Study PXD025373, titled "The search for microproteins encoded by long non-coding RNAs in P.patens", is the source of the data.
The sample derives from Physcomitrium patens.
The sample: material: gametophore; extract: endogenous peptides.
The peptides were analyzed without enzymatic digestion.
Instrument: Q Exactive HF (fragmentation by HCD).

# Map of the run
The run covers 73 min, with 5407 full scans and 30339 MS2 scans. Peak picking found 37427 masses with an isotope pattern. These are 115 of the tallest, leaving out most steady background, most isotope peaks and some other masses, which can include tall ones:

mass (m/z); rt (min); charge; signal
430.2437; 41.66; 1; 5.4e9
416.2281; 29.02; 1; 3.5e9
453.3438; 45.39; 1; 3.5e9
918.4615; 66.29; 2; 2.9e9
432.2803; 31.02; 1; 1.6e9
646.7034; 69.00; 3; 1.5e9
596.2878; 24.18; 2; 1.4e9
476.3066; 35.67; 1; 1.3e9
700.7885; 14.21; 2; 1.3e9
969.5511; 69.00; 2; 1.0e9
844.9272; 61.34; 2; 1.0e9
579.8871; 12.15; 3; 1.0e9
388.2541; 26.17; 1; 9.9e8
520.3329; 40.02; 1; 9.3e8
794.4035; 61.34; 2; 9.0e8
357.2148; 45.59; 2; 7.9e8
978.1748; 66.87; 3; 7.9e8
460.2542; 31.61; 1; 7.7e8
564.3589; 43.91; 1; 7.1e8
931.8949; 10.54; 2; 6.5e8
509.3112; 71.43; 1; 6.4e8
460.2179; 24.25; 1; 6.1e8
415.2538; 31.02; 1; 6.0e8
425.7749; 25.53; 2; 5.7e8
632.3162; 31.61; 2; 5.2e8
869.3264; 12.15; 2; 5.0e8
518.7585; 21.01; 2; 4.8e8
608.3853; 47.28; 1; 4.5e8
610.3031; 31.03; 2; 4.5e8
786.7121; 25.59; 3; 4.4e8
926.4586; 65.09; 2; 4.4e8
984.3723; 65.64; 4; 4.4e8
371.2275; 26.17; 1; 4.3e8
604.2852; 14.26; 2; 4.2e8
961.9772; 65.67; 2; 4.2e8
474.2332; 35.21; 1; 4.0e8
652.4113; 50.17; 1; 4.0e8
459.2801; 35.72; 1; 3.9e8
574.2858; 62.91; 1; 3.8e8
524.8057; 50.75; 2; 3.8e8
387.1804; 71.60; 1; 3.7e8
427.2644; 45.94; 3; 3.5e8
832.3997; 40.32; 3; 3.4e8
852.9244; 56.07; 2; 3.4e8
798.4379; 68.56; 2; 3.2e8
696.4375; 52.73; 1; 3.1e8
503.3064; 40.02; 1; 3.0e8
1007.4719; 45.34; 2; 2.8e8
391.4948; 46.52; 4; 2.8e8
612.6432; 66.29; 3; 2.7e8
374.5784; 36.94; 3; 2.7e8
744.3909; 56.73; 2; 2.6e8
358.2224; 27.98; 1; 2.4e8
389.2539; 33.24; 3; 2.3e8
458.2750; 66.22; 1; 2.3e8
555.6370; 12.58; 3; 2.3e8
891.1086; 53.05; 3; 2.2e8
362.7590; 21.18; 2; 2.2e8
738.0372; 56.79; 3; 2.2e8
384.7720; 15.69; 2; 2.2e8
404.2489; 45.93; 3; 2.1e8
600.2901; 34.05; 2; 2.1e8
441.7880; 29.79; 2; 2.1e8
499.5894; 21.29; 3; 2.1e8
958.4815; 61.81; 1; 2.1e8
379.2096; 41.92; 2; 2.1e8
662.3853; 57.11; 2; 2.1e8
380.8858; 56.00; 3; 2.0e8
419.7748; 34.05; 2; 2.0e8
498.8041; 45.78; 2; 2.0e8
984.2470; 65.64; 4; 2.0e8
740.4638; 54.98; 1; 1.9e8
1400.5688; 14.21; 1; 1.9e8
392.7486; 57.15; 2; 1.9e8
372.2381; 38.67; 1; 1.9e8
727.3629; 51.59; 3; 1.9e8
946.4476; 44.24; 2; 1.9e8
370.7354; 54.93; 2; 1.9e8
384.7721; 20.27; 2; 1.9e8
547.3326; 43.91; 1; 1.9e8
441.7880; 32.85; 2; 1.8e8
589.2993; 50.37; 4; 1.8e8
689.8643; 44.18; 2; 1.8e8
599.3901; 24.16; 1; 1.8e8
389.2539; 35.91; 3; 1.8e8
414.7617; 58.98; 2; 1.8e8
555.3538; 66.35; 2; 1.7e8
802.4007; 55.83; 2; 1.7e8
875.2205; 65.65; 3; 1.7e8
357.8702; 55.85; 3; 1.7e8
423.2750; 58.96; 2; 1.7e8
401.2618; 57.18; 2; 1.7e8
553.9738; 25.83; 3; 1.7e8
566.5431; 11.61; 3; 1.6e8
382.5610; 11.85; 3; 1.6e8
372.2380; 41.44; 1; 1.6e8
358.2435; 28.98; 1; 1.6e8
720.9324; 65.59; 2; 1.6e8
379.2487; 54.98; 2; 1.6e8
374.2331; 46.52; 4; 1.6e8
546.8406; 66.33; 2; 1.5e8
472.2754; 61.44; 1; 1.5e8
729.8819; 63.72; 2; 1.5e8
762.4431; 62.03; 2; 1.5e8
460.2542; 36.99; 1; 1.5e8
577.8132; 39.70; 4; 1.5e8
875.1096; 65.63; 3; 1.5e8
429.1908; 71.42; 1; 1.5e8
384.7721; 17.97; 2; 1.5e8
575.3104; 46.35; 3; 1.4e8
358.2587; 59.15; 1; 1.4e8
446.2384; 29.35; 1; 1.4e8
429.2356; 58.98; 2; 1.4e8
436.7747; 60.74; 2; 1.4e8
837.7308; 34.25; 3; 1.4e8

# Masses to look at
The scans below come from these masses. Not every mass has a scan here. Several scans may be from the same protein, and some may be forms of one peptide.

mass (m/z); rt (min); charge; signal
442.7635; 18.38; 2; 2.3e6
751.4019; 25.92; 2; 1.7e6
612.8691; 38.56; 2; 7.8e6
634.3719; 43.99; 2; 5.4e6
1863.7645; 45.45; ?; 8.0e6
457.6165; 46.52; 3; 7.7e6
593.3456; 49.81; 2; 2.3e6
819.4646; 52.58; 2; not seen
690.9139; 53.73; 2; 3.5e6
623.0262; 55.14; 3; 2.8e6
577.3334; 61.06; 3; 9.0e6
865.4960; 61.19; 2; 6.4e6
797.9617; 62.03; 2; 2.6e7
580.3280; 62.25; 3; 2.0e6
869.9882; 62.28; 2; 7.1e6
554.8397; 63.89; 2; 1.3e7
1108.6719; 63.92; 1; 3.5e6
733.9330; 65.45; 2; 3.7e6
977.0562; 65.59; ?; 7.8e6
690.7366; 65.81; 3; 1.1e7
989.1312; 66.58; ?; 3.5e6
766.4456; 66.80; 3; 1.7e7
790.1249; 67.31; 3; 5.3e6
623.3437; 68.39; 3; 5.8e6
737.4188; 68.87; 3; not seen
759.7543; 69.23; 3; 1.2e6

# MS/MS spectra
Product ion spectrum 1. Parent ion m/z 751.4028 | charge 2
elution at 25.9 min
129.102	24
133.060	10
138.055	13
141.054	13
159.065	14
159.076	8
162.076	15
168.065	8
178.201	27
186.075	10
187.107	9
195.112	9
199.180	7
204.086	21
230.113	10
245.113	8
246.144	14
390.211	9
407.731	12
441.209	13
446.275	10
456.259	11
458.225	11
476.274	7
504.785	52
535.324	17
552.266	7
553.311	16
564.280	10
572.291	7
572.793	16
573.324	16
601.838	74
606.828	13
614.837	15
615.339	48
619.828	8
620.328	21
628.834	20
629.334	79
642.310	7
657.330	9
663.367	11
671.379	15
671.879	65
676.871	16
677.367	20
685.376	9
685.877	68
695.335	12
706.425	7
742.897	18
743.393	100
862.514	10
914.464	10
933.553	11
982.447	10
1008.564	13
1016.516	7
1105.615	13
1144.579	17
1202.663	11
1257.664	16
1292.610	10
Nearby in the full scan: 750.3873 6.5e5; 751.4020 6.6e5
Fragment annotation: 133.060: y1; 159.076: b2; 246.144: y2; 572.291: b10(2+); 619.828: b11-18(2+); 628.834: b11(2+); 629.334: a6; 657.330: b6; 663.367: y11-18(2+); 685.376: b12(2+); 914.464: b8
Candidate peptides: {"ASDNLRKETQLIN": "90%"}
From: Uncharacterized protein (LOC112291799, A0A2K1JIX3)

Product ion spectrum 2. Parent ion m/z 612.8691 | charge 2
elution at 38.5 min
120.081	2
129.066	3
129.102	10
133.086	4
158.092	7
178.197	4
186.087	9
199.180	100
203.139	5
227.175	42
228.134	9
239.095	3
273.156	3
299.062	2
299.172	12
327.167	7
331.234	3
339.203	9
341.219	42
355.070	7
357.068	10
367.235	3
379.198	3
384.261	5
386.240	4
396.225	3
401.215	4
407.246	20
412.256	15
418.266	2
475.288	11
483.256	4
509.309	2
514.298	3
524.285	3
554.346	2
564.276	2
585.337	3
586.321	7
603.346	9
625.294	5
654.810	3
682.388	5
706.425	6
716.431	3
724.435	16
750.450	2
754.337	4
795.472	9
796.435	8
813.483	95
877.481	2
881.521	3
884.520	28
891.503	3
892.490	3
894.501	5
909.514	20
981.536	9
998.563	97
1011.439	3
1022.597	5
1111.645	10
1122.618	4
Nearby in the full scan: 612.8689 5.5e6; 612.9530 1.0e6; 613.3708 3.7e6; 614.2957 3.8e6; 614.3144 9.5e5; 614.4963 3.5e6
Fragment annotation: 158.092: int NA-28; 186.087: int NA; 199.180: a2; 203.139: y2; 227.175: b2; 228.134: int IN; 273.156: int GSK; 299.172: int INA; 331.234: y3; 339.203: int PLQ; 341.219: b3; 384.261: a4; 386.240: int GSKI; 396.225: int INAP; 401.215: int QGSK; 407.246: y8(2+); 412.256: b4; 418.266: y4; 475.288: y5; 483.256: int PLQGS; 509.309: b5; 585.337: y6-18; 586.321: y6-17; 603.346: y6; 716.431: y7; 750.450: b7; 795.472: y8-18; 813.483: y8; 877.481: b9-17; 884.520: y9; 894.501: b9; 981.536: y10-17; 998.563: y10; 1022.597: b10; 1111.645: y11
Candidate peptides: {"IINAPLQGSKIA": "99%"}
From: Uncharacterized protein (LOC112291799, A0A2K1JIX3)

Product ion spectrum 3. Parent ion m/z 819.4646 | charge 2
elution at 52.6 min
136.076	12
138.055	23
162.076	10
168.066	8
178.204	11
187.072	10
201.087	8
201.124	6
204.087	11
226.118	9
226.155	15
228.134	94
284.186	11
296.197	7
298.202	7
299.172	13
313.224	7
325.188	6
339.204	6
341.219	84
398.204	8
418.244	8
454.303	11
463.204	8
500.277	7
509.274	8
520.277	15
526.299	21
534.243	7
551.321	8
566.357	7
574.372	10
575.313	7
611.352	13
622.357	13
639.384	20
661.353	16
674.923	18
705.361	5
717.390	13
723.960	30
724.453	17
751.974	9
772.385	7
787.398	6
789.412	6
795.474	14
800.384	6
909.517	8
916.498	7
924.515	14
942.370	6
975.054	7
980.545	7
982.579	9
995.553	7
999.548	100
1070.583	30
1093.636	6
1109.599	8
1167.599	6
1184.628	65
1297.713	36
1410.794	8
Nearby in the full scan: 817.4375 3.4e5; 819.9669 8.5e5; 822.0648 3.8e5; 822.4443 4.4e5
Fragment annotation: 187.072: y2-18; 201.087: int AE; 228.134: b2; 299.172: int INA; 313.224: a3; 339.204: int PLQ; 341.219: b3; 454.303: b4; 500.277: y10(2+); 551.321: b5-17; 611.352: int PLQGSK; 622.357: b6-17; 639.384: b6; 661.353: y7; 772.385: y8-17; 789.412: y8; 999.548: y10; 1070.583: y11; 1167.599: y12-17; 1184.628: y12; 1297.713: y13; 1410.794: y14
Candidate peptides: {"INIINAPLQGSKIAEG": "90%"}
From: Uncharacterized protein (LOC112291799, A0A2K1JIX3)

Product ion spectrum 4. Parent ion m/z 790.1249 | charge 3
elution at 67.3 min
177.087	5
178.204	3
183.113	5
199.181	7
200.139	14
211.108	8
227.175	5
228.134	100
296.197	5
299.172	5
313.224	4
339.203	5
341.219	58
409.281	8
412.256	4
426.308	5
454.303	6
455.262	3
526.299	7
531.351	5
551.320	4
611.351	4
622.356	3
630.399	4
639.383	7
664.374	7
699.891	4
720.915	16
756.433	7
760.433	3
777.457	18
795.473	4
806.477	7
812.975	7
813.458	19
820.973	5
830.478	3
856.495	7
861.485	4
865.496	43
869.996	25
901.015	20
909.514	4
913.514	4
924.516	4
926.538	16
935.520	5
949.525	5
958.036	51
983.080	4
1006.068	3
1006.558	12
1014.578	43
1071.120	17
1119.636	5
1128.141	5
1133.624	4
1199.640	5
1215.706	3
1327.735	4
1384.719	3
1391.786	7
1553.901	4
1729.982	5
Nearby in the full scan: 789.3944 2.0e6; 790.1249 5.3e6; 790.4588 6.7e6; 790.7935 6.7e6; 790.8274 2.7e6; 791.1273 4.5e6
Against scan 3, the neutral mass is about 730.44 Da heavier. Recurring here: that scan's b2, b3, b4 and b6. Shifted by that mass, divided by the ion's charge: that scan's y7 to 1391.786 (y14 here), y10 to 1729.982 (y17 here), y10(2+) to 865.496 (y17(2+) here).
Fragment annotation: 177.087: y2; 199.181: int II-28; 200.139: a2; 211.108: b2-17; 227.175: int II; 228.134: b2; 299.172: int INA; 313.224: a3; 339.203: int PLQ; 341.219: b3; 412.256: int IINA; 426.308: a4; 454.303: b4; 455.262: int NIIN; 531.351: y5; 551.320: b5-17; 611.351: int PLQGSK; 622.356: b6-17; 639.383: b6; 760.433: y15(2+); 806.477: y8; 856.495: y17-18(2+); 865.496: y17(2+); 901.015: y18(2+); 935.520: y9; 949.525: y19-17(2+); 958.036: y19(2+); 1006.068: y20-17(2+); 1006.558: y10; 1014.578: y20(2+); 1071.120: y21(2+); 1119.636: y11; 1128.141: y22(2+); 1391.786: y14; 1729.982: y17
Candidate peptides: {"INIINAPLQGSKIAEGFAKIISA": "99%"}
From: Uncharacterized protein (LOC112291799, A0A2K1JIX3)

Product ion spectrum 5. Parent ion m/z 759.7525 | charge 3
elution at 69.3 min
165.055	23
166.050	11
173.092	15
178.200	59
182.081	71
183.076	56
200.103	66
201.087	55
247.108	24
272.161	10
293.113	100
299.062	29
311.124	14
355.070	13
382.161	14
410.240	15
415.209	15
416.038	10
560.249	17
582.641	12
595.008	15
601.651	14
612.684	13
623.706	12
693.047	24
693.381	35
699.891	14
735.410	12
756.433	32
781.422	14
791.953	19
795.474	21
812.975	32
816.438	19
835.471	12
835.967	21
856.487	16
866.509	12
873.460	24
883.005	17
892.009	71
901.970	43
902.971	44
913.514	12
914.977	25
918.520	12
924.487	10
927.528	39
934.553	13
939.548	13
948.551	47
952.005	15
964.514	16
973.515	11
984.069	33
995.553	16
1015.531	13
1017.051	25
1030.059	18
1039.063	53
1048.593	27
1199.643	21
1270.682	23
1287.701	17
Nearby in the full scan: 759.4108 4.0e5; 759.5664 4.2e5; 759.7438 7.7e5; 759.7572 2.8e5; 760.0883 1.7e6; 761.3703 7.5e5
Fragment annotation: 182.081: y1; 272.161: int ISA; 293.113: y2-18; 311.124: y2; 382.161: y3; 410.240: b4; 699.891: b14(2+); 756.433: b15(2+); 795.474: b8; 812.975: b16(2+); 856.487: b17(2+); 866.509: b9; 883.005: b18-18(2+); 892.009: b18(2+); 939.548: b19-18(2+); 948.551: b19(2+); 984.069: b20(2+); 995.553: b10; 1048.593: b21(2+); 1199.643: b12; 1270.682: b13
Candidate peptides: {"APLQGSKIAEGFAKIISAIAEY": "99%"}
From: Uncharacterized protein (LOC112291799, A0A2K1JIX3)

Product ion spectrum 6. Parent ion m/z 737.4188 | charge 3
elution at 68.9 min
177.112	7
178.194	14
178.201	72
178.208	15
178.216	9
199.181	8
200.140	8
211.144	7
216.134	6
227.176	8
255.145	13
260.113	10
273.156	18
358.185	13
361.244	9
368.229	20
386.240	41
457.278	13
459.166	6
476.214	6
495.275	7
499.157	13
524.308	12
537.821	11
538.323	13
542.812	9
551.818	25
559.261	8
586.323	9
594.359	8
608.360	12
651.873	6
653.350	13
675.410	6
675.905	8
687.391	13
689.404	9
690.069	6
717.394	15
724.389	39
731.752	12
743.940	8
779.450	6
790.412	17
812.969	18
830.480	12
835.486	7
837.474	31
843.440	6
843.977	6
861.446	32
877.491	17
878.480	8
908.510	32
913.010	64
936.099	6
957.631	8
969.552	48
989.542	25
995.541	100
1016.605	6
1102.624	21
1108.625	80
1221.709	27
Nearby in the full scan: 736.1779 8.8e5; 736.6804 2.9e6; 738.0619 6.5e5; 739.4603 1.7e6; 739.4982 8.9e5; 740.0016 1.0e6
Fragment annotation: 199.181: int II-28; 200.140: int AK; 216.134: int SK; 227.176: int II; 255.145: b3-18; 273.156: b3; 361.244: y3; 368.229: b4-18; 386.240: b4; 457.278: b5; 495.275: b10(2+); 524.308: y4; 542.812: b11-18(2+); 551.818: b11(2+); 586.323: b6; 608.360: b12(2+); 651.873: b13(2+); 653.350: y5; 675.410: y12(2+); 687.391: b14(2+); 689.404: y19(3+); 724.389: y6; 743.940: b15(2+); 779.450: b16(2+); 790.412: b8; 812.969: y15(2+); 837.474: y7; 843.440: b9-18; 843.977: b17(2+); 861.446: b9; 877.491: y16(2+); 908.510: y8; 913.010: y17(2+); 969.552: y18(2+); 989.542: b10; 995.541: y9; 1102.624: b11; 1108.625: y10; 1221.709: y11
Candidate peptides: {"GSKIAEGFAKIISAIAEYTIK": "99%"}
From: Uncharacterized protein (LOC112291799, A0A2K1JIX3)

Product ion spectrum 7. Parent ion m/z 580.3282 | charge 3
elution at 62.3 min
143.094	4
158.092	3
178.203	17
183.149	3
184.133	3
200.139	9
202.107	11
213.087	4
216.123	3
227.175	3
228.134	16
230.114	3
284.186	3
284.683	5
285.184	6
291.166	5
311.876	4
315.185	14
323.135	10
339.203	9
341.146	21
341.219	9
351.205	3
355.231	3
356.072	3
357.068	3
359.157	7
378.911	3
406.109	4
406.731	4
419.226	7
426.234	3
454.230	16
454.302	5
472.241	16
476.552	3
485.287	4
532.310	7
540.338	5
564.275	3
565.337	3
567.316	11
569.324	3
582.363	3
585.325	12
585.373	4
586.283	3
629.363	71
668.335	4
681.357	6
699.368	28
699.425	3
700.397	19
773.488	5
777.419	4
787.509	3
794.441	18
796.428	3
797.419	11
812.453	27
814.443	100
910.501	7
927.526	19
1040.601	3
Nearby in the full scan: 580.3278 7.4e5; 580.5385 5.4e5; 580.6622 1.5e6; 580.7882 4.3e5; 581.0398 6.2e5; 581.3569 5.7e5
Fragment annotation: 200.139: int IN-28; 213.087: b2-18; 227.175: int LI; 228.134: int IN; 230.114: int TQ; 291.166: y3; 315.185: y6(2+); 339.203: int PLQ; 341.146: b3-18; 341.219: int LIN; 359.157: b3; 419.226: y4; 454.230: b4-18; 454.302: int LINI; 472.241: b4; 532.310: y5; 567.316: b5-18; 585.325: b5; 629.363: y6; 681.357: b6-18; 699.368: b6; 700.397: y7; 794.441: b7-18; 796.428: y8-18; 797.419: y8-17; 812.453: b7; 814.443: y8; 910.501: y9-17; 927.526: y9
Candidate peptides: {"ETQLINIINAPLQGSK": "99%"}
From: Uncharacterized protein (LOC112291799, A0A2K1JIX3)

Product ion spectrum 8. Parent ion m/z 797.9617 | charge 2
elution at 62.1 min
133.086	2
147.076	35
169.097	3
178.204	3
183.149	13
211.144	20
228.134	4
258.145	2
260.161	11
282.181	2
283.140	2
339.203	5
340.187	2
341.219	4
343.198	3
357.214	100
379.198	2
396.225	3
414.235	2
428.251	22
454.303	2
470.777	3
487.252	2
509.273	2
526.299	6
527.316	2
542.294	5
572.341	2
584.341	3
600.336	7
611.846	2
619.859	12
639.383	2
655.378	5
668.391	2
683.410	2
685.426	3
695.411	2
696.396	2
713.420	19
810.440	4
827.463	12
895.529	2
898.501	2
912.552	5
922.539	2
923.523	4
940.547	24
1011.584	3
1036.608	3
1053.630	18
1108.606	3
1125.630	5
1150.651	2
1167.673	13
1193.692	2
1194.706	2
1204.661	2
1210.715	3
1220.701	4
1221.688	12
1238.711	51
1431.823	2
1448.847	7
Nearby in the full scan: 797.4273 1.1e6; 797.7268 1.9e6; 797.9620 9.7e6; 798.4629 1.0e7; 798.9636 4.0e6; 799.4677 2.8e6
Fragment annotation: 147.076: y1; 169.097: int AP; 183.149: int PL-28; 211.144: int PL; 228.134: int IN; 258.145: b2; 260.161: y2; 282.181: int APL; 283.140: int NAP; 339.203: y3-18; 340.187: y3-17; 341.219: int LIN; 343.198: int TQL; 357.214: y3; 396.225: int INAP; 414.235: b7(2+); 428.251: y4; 454.303: int LINI; 470.777: b8(2+); 487.252: b4; 527.316: b9(2+); 542.294: y5; 572.341: a5; 584.341: b10(2+); 600.336: b5; 619.859: b11(2+); 655.378: y6; 668.391: b12(2+); 685.426: a6; 695.411: b6-18; 696.396: b6-17; 713.420: b6; 810.440: b7-17; 827.463: b7; 912.552: a8; 922.539: b8-18; 923.523: b8-17; 940.547: b8; 1036.608: b9-17; 1053.630: b9; 1150.651: b10-17; 1167.673: b10; 1210.715: a11; 1220.701: b11-18; 1221.688: b11-17; 1238.711: b11; 1431.823: b13-17; 1448.847: b13
Candidate peptides: {"KETQLINIINAPLQ": "99%"}
From: Uncharacterized protein (LOC112291799, A0A2K1JIX3)

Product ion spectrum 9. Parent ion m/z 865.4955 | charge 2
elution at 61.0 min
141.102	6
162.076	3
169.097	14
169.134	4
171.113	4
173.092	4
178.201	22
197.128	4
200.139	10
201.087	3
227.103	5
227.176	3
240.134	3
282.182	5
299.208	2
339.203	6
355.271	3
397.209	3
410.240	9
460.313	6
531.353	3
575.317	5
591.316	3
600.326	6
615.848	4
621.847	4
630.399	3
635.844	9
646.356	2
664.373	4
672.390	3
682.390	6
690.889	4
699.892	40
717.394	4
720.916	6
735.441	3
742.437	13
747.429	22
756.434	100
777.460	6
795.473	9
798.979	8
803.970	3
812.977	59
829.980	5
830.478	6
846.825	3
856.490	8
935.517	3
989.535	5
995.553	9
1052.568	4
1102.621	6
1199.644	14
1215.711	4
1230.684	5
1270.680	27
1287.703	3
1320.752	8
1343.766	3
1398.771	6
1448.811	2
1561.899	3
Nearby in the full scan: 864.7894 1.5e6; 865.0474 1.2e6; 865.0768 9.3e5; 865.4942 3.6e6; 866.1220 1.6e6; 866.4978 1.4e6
Against scan 5, this peptide measures about 547.26 Da lighter. Shared peaks include that scan's b4, b8, b10, b12, b13, b14(2+), b15(2+) and b16(2+).
Fragment annotation: 141.102: a2; 169.097: b2; 173.092: int AE-28; 200.139: int AK; 201.087: int AE; 227.176: int II; 282.182: b3; 339.203: int PLQ; 355.271: int KII; 410.240: b4; 460.313: y4; 531.353: y5; 591.316: b12-18(2+); 600.326: b12(2+); 635.844: b13(2+); 664.373: b7-18; 682.390: b7; 690.889: b14-18(2+); 699.892: b14(2+); 735.441: y7; 747.429: b15-18(2+); 756.434: b15(2+); 777.460: b8-18; 795.473: b8; 803.970: b16-18(2+); 812.977: b16(2+); 829.980: y16(2+); 830.478: y16(2+) M+1; 856.490: precursor-18(2+); 935.517: y9; 995.553: b10; 1052.568: b11; 1199.644: b12; 1270.680: b13; 1320.752: y13; 1398.771: b14; 1448.811: y14; 1561.899: y15
Candidate peptides: {"APLQGSKIAEGFAKIIS": "99%"}
From: Uncharacterized protein (LOC112291799, A0A2K1JIX3)

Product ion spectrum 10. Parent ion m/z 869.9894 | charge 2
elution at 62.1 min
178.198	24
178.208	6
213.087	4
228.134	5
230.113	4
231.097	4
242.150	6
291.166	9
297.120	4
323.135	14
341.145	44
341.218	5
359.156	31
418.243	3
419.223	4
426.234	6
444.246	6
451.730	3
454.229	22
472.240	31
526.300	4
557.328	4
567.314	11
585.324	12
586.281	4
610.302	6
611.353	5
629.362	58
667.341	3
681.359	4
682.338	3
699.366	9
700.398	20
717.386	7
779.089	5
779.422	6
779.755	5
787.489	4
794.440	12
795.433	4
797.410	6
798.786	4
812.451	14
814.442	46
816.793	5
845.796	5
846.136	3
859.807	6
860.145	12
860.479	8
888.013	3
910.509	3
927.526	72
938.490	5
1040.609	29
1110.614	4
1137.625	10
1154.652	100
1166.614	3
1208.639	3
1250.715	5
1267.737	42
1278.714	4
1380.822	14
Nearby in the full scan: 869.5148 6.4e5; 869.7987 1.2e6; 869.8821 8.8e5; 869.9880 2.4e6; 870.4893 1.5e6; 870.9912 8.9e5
Same neutral mass as scan 7, at another charge and at about the same time. The peaks in common include that scan's b6, b7, y3, y4, y6, y7, y8 and y9.
Fragment annotation: 213.087: b2-18; 228.134: int IN; 230.113: int TQ; 231.097: b2; 242.150: int QL; 291.166: y3; 341.145: b3-18; 341.218: int LIN; 359.156: b3; 419.223: y4; 444.246: a4; 454.229: b4-18; 472.240: b4; 557.328: a5; 567.314: b5-18; 585.324: b5; 611.353: y6-18; 629.362: y6; 681.359: b6-18; 682.338: b6-17; 699.366: b6; 700.398: y7; 794.440: b7-18; 797.410: y8-17; 812.451: b7; 814.442: y8; 927.526: y9; 1040.609: y10; 1110.614: b10; 1137.625: y11-17; 1154.652: y11; 1250.715: y12-17; 1267.737: y12; 1380.822: y13
Candidate peptides: {"ETQLINIINAPLQGSK": "99%"}
From: Uncharacterized protein (LOC112291799, A0A2K1JIX3)

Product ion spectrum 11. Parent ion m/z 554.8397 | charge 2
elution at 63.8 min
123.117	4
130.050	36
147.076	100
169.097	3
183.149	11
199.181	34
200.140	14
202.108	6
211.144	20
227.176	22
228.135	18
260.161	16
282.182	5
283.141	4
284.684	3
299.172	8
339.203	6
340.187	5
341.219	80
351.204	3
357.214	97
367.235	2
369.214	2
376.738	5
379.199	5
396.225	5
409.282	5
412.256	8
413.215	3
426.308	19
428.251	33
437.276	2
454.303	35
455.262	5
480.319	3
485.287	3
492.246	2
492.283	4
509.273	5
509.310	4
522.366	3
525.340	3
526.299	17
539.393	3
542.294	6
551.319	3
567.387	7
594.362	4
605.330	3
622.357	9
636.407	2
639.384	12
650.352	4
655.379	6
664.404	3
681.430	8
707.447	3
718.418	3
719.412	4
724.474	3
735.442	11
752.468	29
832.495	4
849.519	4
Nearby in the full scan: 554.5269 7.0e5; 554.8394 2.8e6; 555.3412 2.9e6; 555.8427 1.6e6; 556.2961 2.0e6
Relative to scan 8, the neutral mass is about 486.24 Da lighter. Recurring here: scan 8's y1, y2, y3, y4, y5 and y6. Moved by the same mass: scan 8's b6 to 227.176 (b2 here), b7 to 341.219 (b3 here), b8 to 454.303 (b4 here), b9 to 567.387 (b5 here), b10 to 681.430 (b6 here).
Fragment annotation: 130.050: y1-17; 147.076: y1; 169.097: int AP; 183.149: int PL-28; 199.181: a2; 200.140: int IN-28; 211.144: int PL; 227.176: b2; 228.135: int IN; 260.161: y2; 282.182: int APL; 283.141: int NAP; 299.172: int INA; 339.203: y3-18; 340.187: y3-17; 341.219: b3; 357.214: y3; 396.225: int INAP; 412.256: int IINA; 426.308: a4; 428.251: y4; 437.276: b4-17; 454.303: b4; 455.262: int NIIN; 539.393: a5; 542.294: y5; 567.387: b5; 655.379: y6; 664.404: b6-17; 681.430: b6; 724.474: a7; 735.442: b7-17; 752.468: b7; 832.495: b8-17; 849.519: b8
Candidate peptides: {"LINIINAPLQ": "99%"}
From: Uncharacterized protein (LOC112291799, A0A2K1JIX3)

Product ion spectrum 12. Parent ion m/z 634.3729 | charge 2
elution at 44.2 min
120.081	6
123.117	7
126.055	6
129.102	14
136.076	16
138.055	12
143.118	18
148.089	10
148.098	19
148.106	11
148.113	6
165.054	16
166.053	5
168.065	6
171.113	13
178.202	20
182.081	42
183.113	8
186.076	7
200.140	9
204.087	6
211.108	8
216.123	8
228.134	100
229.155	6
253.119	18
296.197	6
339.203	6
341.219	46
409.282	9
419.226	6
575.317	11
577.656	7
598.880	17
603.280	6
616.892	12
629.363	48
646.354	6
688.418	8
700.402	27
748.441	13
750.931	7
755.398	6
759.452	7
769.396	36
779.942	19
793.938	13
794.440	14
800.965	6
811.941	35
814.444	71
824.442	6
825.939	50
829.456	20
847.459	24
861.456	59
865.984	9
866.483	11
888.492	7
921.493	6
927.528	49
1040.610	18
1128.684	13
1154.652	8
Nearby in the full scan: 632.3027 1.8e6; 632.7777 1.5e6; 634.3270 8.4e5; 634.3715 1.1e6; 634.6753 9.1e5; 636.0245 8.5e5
Relative to scan 3, the neutral mass is about 370.18 Da lighter. Recurring here: scan 3's b2 and b3. Shifted by that mass: scan 3's y8 to 419.226 (y4 here), y10 to 629.363 (y6 here), y11 to 700.402 (y7 here), y12 to 814.444 (y8 here), y13 to 927.528 (y9 here).
Fragment annotation: 129.102: y1-18; 200.140: a2; 211.108: b2-17; 228.134: b2; 339.203: int PLQ; 341.219: b3; 419.226: y4; 629.363: y6; 700.402: y7; 814.444: y8; 927.528: y9; 1040.610: y10; 1154.652: y11
Candidate peptides: {"INIINAPLQGSK": "99%"}
From: Uncharacterized protein (LOC112291799, A0A2K1JIX3)

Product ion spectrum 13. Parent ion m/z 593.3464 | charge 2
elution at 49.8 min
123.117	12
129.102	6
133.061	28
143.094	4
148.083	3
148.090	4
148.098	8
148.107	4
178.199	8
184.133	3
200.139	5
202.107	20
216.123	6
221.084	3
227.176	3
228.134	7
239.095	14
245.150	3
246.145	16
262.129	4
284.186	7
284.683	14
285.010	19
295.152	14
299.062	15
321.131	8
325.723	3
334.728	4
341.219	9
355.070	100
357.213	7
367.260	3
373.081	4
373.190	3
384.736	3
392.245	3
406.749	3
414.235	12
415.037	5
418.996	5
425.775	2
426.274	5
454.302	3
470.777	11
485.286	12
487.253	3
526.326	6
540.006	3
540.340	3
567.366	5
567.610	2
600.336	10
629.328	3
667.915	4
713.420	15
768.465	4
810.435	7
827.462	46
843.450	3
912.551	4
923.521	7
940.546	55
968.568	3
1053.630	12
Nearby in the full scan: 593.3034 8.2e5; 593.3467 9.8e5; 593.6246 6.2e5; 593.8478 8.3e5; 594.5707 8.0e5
Against scan 8, this peptide measures about 409.23 Da lighter. The peaks in common include scan 8's b4, b5, b6, b7, b7(2+), b8, b8(2+) and b9. Shifted by that mass: scan 8's y5 to 133.061 (y1 here), y6 to 246.145 (y2 here).
Fragment annotation: 133.061: y1; 228.134: y2-18; 246.145: y2; 341.219: y3-18; 357.213: b6(2+); 414.235: b7(2+); 454.302: int LINI; 470.777: b8(2+); 487.253: b4; 600.336: b5; 713.420: b6; 810.435: b7-17; 827.462: b7; 912.551: a8; 923.521: b8-17; 940.546: b8; 1053.630: b9
Candidate peptides: {"KETQLINIIN": "95%"}
From: Uncharacterized protein (LOC112291799, A0A2K1JIX3)

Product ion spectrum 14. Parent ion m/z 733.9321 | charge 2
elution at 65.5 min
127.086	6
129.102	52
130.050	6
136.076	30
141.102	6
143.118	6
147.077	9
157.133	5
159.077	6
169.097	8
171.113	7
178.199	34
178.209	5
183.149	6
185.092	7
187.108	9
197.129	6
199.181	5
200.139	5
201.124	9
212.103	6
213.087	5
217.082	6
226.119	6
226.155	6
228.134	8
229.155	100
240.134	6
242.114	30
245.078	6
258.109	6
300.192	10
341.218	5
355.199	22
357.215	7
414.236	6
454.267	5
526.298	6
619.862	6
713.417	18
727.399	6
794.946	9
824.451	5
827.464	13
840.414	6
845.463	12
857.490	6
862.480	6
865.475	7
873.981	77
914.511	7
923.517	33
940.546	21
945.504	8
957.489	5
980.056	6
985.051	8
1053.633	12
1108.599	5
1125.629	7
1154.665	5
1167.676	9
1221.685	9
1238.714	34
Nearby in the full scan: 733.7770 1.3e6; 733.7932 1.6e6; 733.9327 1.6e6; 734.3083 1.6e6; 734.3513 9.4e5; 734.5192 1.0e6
Compared with scan 8, the neutral mass is about 128.06 Da lighter. The peaks in common include that scan's b6, b7, b8, b9, b10, b11 and b11(2+). Shifted by that mass: that scan's y3 to 229.155 (y2 here), y4 to 300.192 (y3 here), y5 to 414.236 (y4 here).
Fragment annotation: 229.155: y2; 240.134: b2-18; 300.192: y3; 341.218: int LIN; 357.215: b6(2+); 414.236: y4; 619.862: b11(2+); 713.417: b6; 827.464: b7; 923.517: b8-17; 940.546: b8; 1053.633: b9; 1167.676: b10; 1221.685: b11-17; 1238.714: b11
Candidate peptides: {"KETQLINIINAPL": "99%"}
From: Uncharacterized protein (LOC112291799, A0A2K1JIX3)

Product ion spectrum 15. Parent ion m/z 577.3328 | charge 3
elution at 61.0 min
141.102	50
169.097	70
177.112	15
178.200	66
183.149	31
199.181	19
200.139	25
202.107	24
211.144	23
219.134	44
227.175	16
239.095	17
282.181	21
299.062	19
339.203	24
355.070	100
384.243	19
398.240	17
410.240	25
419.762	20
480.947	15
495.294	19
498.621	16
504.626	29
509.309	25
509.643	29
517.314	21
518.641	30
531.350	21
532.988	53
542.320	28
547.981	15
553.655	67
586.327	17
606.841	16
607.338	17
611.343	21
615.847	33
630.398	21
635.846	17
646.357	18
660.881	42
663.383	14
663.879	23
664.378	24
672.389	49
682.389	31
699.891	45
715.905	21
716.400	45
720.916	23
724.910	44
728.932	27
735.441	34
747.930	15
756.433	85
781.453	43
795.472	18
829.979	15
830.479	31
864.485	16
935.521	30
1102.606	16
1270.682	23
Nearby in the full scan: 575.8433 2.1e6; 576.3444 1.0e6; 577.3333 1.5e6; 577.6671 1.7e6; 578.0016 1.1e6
The same neutral mass as scan 9, in a different charge state and at about the same time. The peaks in common include scan 9's b13, b13(2+), b14(2+), b15(2+), y5, y7, y9 and y16(2+).
Fragment annotation: 141.102: a2; 169.097: b2; 183.149: int PL-28; 199.181: int II-28; 200.139: int AK; 211.144: int PL; 219.134: y2; 227.175: int II; 282.181: b3; 339.203: int PLQ; 398.240: b8(2+); 410.240: b4; 531.350: y5; 553.655: y16(3+); 635.846: b13(2+); 660.881: y13(2+); 664.378: b7-18; 682.389: b7; 699.891: b14(2+); 715.905: y14-18(2+); 716.400: y14-17(2+); 724.910: y14(2+); 735.441: y7; 756.433: b15(2+); 781.453: y15(2+); 795.472: b8; 829.979: y16(2+); 864.485: y8; 935.521: y9; 1270.682: b13
Candidate peptides: {"APLQGSKIAEGFAKIIS": "99%"}
From: Uncharacterized protein (LOC112291799, A0A2K1JIX3)

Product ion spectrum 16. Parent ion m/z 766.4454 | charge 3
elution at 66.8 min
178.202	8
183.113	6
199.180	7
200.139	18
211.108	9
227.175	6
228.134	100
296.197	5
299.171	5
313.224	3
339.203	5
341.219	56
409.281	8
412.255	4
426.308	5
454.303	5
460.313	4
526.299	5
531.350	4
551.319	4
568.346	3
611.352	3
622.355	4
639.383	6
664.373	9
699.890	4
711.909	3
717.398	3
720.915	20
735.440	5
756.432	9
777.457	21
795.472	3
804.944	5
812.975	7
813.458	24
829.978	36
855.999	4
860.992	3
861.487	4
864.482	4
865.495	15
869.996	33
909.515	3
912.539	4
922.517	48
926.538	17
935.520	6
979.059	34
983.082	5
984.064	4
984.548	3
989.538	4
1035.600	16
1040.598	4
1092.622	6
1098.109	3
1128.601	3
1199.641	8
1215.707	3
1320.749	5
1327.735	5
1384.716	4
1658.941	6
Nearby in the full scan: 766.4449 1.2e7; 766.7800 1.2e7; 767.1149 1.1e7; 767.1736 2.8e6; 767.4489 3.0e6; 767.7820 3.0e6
Compared with scan 4, the neutral mass is about 71.04 Da lighter. Shared peaks include that scan's b2, b3, b4 and b6. Moved by the same mass: scan 4's y5 to 460.313 (y4 here), y8 to 735.440 (y7 here), y9 to 864.482 (y8 here), y10 to 935.520 (y9 here), y14 to 1320.749 (y13 here).
Fragment annotation: 199.180: int II-28; 200.139: a2; 211.108: b2-17; 227.175: int II; 228.134: b2; 299.171: int INA; 313.224: a3; 339.203: int PLQ; 341.219: b3; 412.255: int IINA; 426.308: a4; 454.303: b4; 460.313: y4; 531.350: y5; 551.319: b5-17; 568.346: b5; 611.352: int PLQGSK; 622.355: b6-17; 639.383: b6; 735.440: y7; 829.978: y16(2+); 864.482: y8; 865.495: y17(2+); 922.517: y18(2+); 935.520: y9; 979.059: y19(2+); 1035.600: y20(2+); 1092.622: y21(2+); 1320.749: y13; 1658.941: y16
Candidate peptides: {"INIINAPLQGSKIAEGFAKIIS": "99%"}
From: Uncharacterized protein (LOC112291799, A0A2K1JIX3)

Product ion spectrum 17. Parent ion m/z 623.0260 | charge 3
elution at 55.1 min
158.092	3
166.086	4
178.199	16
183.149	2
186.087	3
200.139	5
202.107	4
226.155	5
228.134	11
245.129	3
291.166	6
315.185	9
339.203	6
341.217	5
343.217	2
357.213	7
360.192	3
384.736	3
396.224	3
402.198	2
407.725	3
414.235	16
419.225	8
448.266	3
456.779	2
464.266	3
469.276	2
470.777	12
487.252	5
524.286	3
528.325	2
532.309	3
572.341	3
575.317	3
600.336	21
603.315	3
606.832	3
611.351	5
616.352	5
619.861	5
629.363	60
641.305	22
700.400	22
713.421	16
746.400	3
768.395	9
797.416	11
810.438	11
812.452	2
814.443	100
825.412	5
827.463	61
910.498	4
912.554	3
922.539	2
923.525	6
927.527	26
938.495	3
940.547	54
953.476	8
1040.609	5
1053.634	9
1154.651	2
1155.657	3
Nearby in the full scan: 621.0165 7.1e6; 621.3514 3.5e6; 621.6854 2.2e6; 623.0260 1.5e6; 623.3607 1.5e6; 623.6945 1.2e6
Relative to scan 10, this peptide measures about 128.09 Da heavier. Shared peaks include scan 10's y3, y4, y6, y7, y8, y9, y10 and y11. Shifted by that mass: that scan's b3 to 487.252 (b4 here), b4 to 600.336 (b5 here), b5 to 713.421 (b6 here), b6 to 827.463 (b7 here), b7 to 940.547 (b8 here).
Fragment annotation: 158.092: int NA-28; 186.087: int NA; 200.139: int IN-28; 228.134: int IN; 291.166: y3; 315.185: y6(2+); 339.203: int PLQ; 341.217: int LIN; 357.213: b6(2+); 396.224: int INAP; 402.198: y4-17; 407.725: y8(2+); 414.235: b7(2+); 419.225: y4; 464.266: y9(2+); 469.276: int QLIN; 470.777: b8(2+); 487.252: b4; 532.309: y5; 572.341: a5; 600.336: b5; 611.351: y6-18; 619.861: b11(2+); 629.363: y6; 700.400: y7; 713.421: b6; 797.416: y8-17; 810.438: b7-17; 814.443: y8; 827.463: b7; 910.498: y9-17; 912.554: a8; 922.539: b8-18; 923.525: b8-17; 927.527: y9; 940.547: b8; 1040.609: y10; 1053.634: b9; 1154.651: y11; 1155.657: y11 M+1
Candidate peptides: {"KETQLINIINAPLQGSK": "99%"}
From: Uncharacterized protein (LOC112291799, A0A2K1JIX3)

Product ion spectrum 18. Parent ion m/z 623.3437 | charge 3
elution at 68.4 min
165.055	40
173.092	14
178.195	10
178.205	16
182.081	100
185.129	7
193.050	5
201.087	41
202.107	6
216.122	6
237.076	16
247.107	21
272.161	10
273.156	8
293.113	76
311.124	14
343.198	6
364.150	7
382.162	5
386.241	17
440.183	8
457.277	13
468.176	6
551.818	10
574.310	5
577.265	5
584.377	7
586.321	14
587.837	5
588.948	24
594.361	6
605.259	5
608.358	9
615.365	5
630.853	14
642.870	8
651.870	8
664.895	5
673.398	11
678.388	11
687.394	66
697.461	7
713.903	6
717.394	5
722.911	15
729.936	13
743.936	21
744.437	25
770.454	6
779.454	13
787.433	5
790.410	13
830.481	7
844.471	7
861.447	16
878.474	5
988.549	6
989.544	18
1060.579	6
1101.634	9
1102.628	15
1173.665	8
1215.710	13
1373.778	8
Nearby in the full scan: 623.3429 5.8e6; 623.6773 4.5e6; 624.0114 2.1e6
Against scan 6, this peptide measures about 342.23 Da lighter. The peaks in common include that scan's b10, b11, b11(2+), b12(2+), b13(2+), b14(2+), b15(2+) and b16(2+). Shifted by that mass: that scan's y4 to 182.081 (y1 here), y5 to 311.124 (y2 here), y6 to 382.162 (y3 here).
Fragment annotation: 173.092: int AE-28; 182.081: y1; 185.129: int IA; 201.087: int AE; 272.161: int ISA; 273.156: b3; 293.113: y2-18; 311.124: y2; 343.198: int SAIA; 364.150: y3-18; 382.162: y3; 386.241: b4; 457.277: b5; 551.818: b11(2+); 586.321: b6; 608.358: b12(2+); 642.870: b13-18(2+); 651.870: b13(2+); 678.388: b14-18(2+); 687.394: b14(2+); 743.936: b15(2+); 744.437: b15(2+) M+1; 770.454: b16-18(2+); 779.454: b16(2+); 790.410: b8; 861.447: b9; 989.544: b10; 1102.628: b11; 1215.710: b12; 1373.778: b14
Candidate peptides: {"GSKIAEGFAKIISAIAEY": "99%"}
From: Uncharacterized protein (LOC112291799, A0A2K1JIX3)

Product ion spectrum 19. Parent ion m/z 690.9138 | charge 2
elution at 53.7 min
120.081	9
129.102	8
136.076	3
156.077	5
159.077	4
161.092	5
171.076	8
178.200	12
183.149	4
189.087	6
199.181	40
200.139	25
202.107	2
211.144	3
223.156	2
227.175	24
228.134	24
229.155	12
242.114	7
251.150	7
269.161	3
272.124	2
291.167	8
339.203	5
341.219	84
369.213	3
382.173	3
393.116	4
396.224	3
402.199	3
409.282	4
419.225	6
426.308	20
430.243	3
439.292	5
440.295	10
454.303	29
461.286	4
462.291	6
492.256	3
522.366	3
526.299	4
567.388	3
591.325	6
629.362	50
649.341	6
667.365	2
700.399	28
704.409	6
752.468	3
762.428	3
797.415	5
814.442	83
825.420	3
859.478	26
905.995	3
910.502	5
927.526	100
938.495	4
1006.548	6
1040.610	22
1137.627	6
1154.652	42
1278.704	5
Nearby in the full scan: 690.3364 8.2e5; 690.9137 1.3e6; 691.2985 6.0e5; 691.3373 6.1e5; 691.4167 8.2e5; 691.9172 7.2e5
Relative to scan 12, this peptide measures about 113.08 Da heavier. The peaks in common include scan 12's y4, y6, y7, y8, y9, y10 and y11. Shifted by that mass: scan 12's b2 to 341.219 (b3 here), b3 to 454.303 (b4 here).
Fragment annotation: 129.102: y1-18; 183.149: int PL-28; 199.181: a2; 200.139: int IN-28; 211.144: int PL; 227.175: b2; 228.134: int IN; 291.167: y3; 339.203: int PLQ; 341.219: b3; 396.224: int INAP; 402.199: y4-17; 419.225: y4; 426.308: a4; 454.303: b4; 567.388: b5; 629.362: y6; 700.399: y7; 752.468: b7; 797.415: y8-17; 814.442: y8; 910.502: y9-17; 927.526: y9; 1040.610: y10; 1137.627: y11-17; 1154.652: y11
Candidate peptides: {"LINIINAPLQGSK": "99%"}
From: Uncharacterized protein (LOC112291799, A0A2K1JIX3)

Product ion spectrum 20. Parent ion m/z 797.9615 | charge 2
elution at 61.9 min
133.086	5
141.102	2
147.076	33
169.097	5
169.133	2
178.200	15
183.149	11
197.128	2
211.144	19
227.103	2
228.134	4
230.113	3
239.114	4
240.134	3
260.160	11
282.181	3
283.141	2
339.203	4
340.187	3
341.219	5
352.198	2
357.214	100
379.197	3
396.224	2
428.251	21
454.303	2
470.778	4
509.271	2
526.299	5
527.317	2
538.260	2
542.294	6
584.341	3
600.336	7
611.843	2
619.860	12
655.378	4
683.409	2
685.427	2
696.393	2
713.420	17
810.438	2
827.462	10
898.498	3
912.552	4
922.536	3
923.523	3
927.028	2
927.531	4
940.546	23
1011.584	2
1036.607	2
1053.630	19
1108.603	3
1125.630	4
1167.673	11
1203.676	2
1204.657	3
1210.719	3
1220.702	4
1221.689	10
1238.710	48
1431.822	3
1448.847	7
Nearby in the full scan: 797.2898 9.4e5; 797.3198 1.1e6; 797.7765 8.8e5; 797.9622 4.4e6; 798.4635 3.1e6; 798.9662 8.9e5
Same precursor as scan 8 and at about the same time. The peaks in common include scan 8's b11(2+), b13, y1, y2, y3, y4, y5 and y6.
Fragment annotation: 141.102: int AP-28; 147.076: y1; 169.097: int AP; 183.149: int PL-28; 211.144: int PL; 228.134: int IN; 230.113: int TQ; 240.134: b2-18; 260.160: y2; 282.181: int APL; 283.141: int NAP; 339.203: y3-18; 340.187: y3-17; 341.219: int LIN; 357.214: y3; 396.224: int INAP; 428.251: y4; 454.303: int LINI; 470.778: b8(2+); 527.317: b9(2+); 542.294: y5; 584.341: b10(2+); 600.336: b5; 619.860: b11(2+); 655.378: y6; 685.427: a6; 696.393: b6-17; 713.420: b6; 810.438: b7-17; 827.462: b7; 912.552: a8; 922.536: b8-18; 923.523: b8-17; 940.546: b8; 1036.607: b9-17; 1053.630: b9; 1167.673: b10; 1210.719: a11; 1220.702: b11-18; 1221.689: b11-17; 1238.710: b11; 1431.822: b13-17; 1448.847: b13
Candidate peptides: {"KETQLINIINAPLQ": "99%"}
From: Uncharacterized protein (LOC112291799, A0A2K1JIX3)

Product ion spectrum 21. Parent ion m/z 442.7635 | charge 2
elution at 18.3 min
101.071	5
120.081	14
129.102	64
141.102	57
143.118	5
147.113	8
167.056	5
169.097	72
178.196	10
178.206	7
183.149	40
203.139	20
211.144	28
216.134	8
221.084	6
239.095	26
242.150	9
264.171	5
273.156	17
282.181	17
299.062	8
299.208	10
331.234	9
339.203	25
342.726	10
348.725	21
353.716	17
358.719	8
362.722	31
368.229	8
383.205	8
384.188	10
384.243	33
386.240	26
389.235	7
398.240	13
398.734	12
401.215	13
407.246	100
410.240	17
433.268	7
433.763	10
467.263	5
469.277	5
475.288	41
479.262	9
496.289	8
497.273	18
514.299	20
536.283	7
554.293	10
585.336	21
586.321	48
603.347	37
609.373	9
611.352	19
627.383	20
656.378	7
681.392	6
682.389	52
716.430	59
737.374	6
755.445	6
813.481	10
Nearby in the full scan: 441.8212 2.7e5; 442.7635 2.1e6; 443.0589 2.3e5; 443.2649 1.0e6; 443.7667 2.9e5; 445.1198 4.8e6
Compared with scan 2, the neutral mass is about 340.21 Da lighter. Shared peaks include scan 2's y2, y3, y5, y6, y7, y8 and y8(2+). Moved by the same mass: that scan's b5 to 169.097 (b2 here), b7 to 410.240 (b4 here), b9 to 554.293 (b6 here), b10 to 682.389 (b7 here).
Fragment annotation: 101.071: Q immonium; 141.102: a2; 169.097: b2; 183.149: int PL-28; 203.139: y2; 211.144: int PL; 216.134: int SK; 242.150: int LQ; 264.171: b3-18; 273.156: int GSK; 282.181: b3; 331.234: y3; 339.203: int PLQ; 358.719: y7(2+); 386.240: int GSKI; 389.235: b8-18(2+); 398.240: b8(2+); 398.734: y8-17(2+); 401.215: int QGSK; 407.246: y8(2+); 410.240: b4; 433.763: precursor-18(2+); 467.263: b5; 475.288: y5; 536.283: b6-18; 554.293: b6; 585.336: y6-18; 586.321: y6-17; 603.347: y6; 611.352: int PLQGSK; 682.389: b7; 716.430: y7; 813.481: y8
Candidate peptides: {"APLQGSKIA": "99%"}
From: Uncharacterized protein (LOC112291799, A0A2K1JIX3)

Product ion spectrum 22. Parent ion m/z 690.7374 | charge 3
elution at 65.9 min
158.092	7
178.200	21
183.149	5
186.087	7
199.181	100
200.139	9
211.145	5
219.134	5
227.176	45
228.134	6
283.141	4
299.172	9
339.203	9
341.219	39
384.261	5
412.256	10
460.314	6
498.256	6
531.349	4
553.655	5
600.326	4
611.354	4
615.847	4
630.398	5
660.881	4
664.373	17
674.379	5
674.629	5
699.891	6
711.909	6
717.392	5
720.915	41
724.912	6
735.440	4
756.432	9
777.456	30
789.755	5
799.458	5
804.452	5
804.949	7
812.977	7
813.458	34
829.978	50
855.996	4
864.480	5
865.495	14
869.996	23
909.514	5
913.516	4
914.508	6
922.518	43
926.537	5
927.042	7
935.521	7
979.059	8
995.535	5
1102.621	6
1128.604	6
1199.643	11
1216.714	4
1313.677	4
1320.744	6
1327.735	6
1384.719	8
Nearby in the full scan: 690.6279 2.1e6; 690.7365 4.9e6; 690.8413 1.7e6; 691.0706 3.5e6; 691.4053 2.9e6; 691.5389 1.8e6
Against scan 16, the neutral mass is about 227.12 Da lighter. Shared peaks include scan 16's y7, y8, y9, y13, y16(2+), y17(2+), y18(2+) and y19(2+). Moved by the same mass: that scan's b4 to 227.176 (b2 here), b5 to 341.219 (b3 here), b6 to 412.256 (b4 here).
Fragment annotation: 158.092: int NA-28; 183.149: int PL-28; 186.087: int NA; 199.181: a2; 200.139: int AK; 211.145: int PL; 219.134: y2; 227.176: b2; 228.134: int IN; 283.141: int NAP; 299.172: int INA; 339.203: int PLQ; 341.219: b3; 384.261: a4; 412.256: b4; 460.314: y4; 531.349: y5; 611.354: int PLQGSK; 660.881: y13(2+); 724.912: y14(2+); 735.440: y7; 829.978: y16(2+); 864.480: y8; 865.495: y17(2+); 869.996: b17(2+); 913.516: y18-18(2+); 922.518: y18(2+); 926.537: b18(2+); 927.042: b18(2+) M+1; 935.521: y9; 979.059: y19(2+); 1320.744: y13
Candidate peptides: {"IINAPLQGSKIAEGFAKIIS": "99%"}
From: Uncharacterized protein (LOC112291799, A0A2K1JIX3)

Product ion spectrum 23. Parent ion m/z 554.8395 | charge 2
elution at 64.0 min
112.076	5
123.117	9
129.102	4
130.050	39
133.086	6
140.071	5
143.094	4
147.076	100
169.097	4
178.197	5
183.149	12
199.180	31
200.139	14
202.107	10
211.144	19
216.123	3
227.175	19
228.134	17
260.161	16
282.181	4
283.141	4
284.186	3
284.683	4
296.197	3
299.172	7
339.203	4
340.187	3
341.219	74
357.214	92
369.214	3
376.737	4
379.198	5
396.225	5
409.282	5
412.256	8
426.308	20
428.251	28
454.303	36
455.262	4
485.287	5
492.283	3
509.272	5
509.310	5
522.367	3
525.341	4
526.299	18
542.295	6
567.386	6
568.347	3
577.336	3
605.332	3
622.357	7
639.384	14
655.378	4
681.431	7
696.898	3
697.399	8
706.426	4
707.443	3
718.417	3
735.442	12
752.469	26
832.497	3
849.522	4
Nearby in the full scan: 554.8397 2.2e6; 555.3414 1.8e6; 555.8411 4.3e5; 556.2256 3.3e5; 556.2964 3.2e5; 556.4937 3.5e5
Same precursor as scan 11 and at about the same time. Recurring here: that scan's b7, b8, y1, y2, y3, y4, y5 and y6.
Fragment annotation: 130.050: y1-17; 147.076: y1; 169.097: int AP; 183.149: int PL-28; 199.180: a2; 200.139: int IN-28; 211.144: int PL; 227.175: b2; 228.134: int IN; 260.161: y2; 282.181: int APL; 283.141: int NAP; 299.172: int INA; 339.203: y3-18; 340.187: y3-17; 341.219: b3; 357.214: y3; 396.225: int INAP; 412.256: int IINA; 426.308: a4; 428.251: y4; 454.303: b4; 455.262: int NIIN; 542.295: y5; 567.386: b5; 655.378: y6; 681.431: b6; 735.442: b7-17; 752.469: b7; 832.497: b8-17; 849.522: b8
Candidate peptides: {"LINIINAPLQ": "99%"}
From: Uncharacterized protein (LOC112291799, A0A2K1JIX3)

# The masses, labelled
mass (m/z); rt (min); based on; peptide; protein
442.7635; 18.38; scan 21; APLQGSKIA; Uncharacterized protein (A0A2K1JIX3)
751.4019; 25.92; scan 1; ASDNLRKETQLIN; Uncharacterized protein (A0A2K1JIX3)
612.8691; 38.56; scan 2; IINAPLQGSKIA; Uncharacterized protein (A0A2K1JIX3)
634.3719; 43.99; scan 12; INIINAPLQGSK; Uncharacterized protein (A0A2K1JIX3)
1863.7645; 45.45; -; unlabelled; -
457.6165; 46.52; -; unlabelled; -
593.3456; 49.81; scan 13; KETQLINIIN; Uncharacterized protein (A0A2K1JIX3)
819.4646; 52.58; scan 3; INIINAPLQGSKIAEG; Uncharacterized protein (A0A2K1JIX3)
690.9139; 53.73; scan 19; LINIINAPLQGSK; Uncharacterized protein (A0A2K1JIX3)
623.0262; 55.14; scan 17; KETQLINIINAPLQGSK; Uncharacterized protein (A0A2K1JIX3)
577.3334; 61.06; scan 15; APLQGSKIAEGFAKIIS; Uncharacterized protein (A0A2K1JIX3)
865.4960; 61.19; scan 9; APLQGSKIAEGFAKIIS; Uncharacterized protein (A0A2K1JIX3)
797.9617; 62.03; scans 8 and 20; KETQLINIINAPLQ; Uncharacterized protein (A0A2K1JIX3)
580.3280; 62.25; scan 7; ETQLINIINAPLQGSK; Uncharacterized protein (A0A2K1JIX3)
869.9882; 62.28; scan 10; ETQLINIINAPLQGSK; Uncharacterized protein (A0A2K1JIX3)
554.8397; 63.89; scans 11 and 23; LINIINAPLQ; Uncharacterized protein (A0A2K1JIX3)
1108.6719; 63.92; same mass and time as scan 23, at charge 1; LINIINAPLQ; Uncharacterized protein (A0A2K1JIX3)
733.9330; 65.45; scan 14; KETQLINIINAPL; Uncharacterized protein (A0A2K1JIX3)
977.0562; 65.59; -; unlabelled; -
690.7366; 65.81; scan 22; IINAPLQGSKIAEGFAKIIS; Uncharacterized protein (A0A2K1JIX3)
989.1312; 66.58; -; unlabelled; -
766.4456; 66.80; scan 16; INIINAPLQGSKIAEGFAKIIS; Uncharacterized protein (A0A2K1JIX3)
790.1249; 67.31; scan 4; INIINAPLQGSKIAEGFAKIISA; Uncharacterized protein (A0A2K1JIX3)
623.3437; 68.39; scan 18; GSKIAEGFAKIISAIAEY; Uncharacterized protein (A0A2K1JIX3)
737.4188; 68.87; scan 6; GSKIAEGFAKIISAIAEYTIK; Uncharacterized protein (A0A2K1JIX3)
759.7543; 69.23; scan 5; APLQGSKIAEGFAKIISAIAEY; Uncharacterized protein (A0A2K1JIX3)

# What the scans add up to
- Scans 1, 2, 3, 4, 5, 6, 7, 8, 9, 10, 11, 12, 13, 14, 15, 16, 17, 18, 19, 20, 21, 22 and 23: 19 peptides of Uncharacterized protein (LOC112291799, A0A2K1JIX3). These scans cover residues 41-81 of its 543 residues.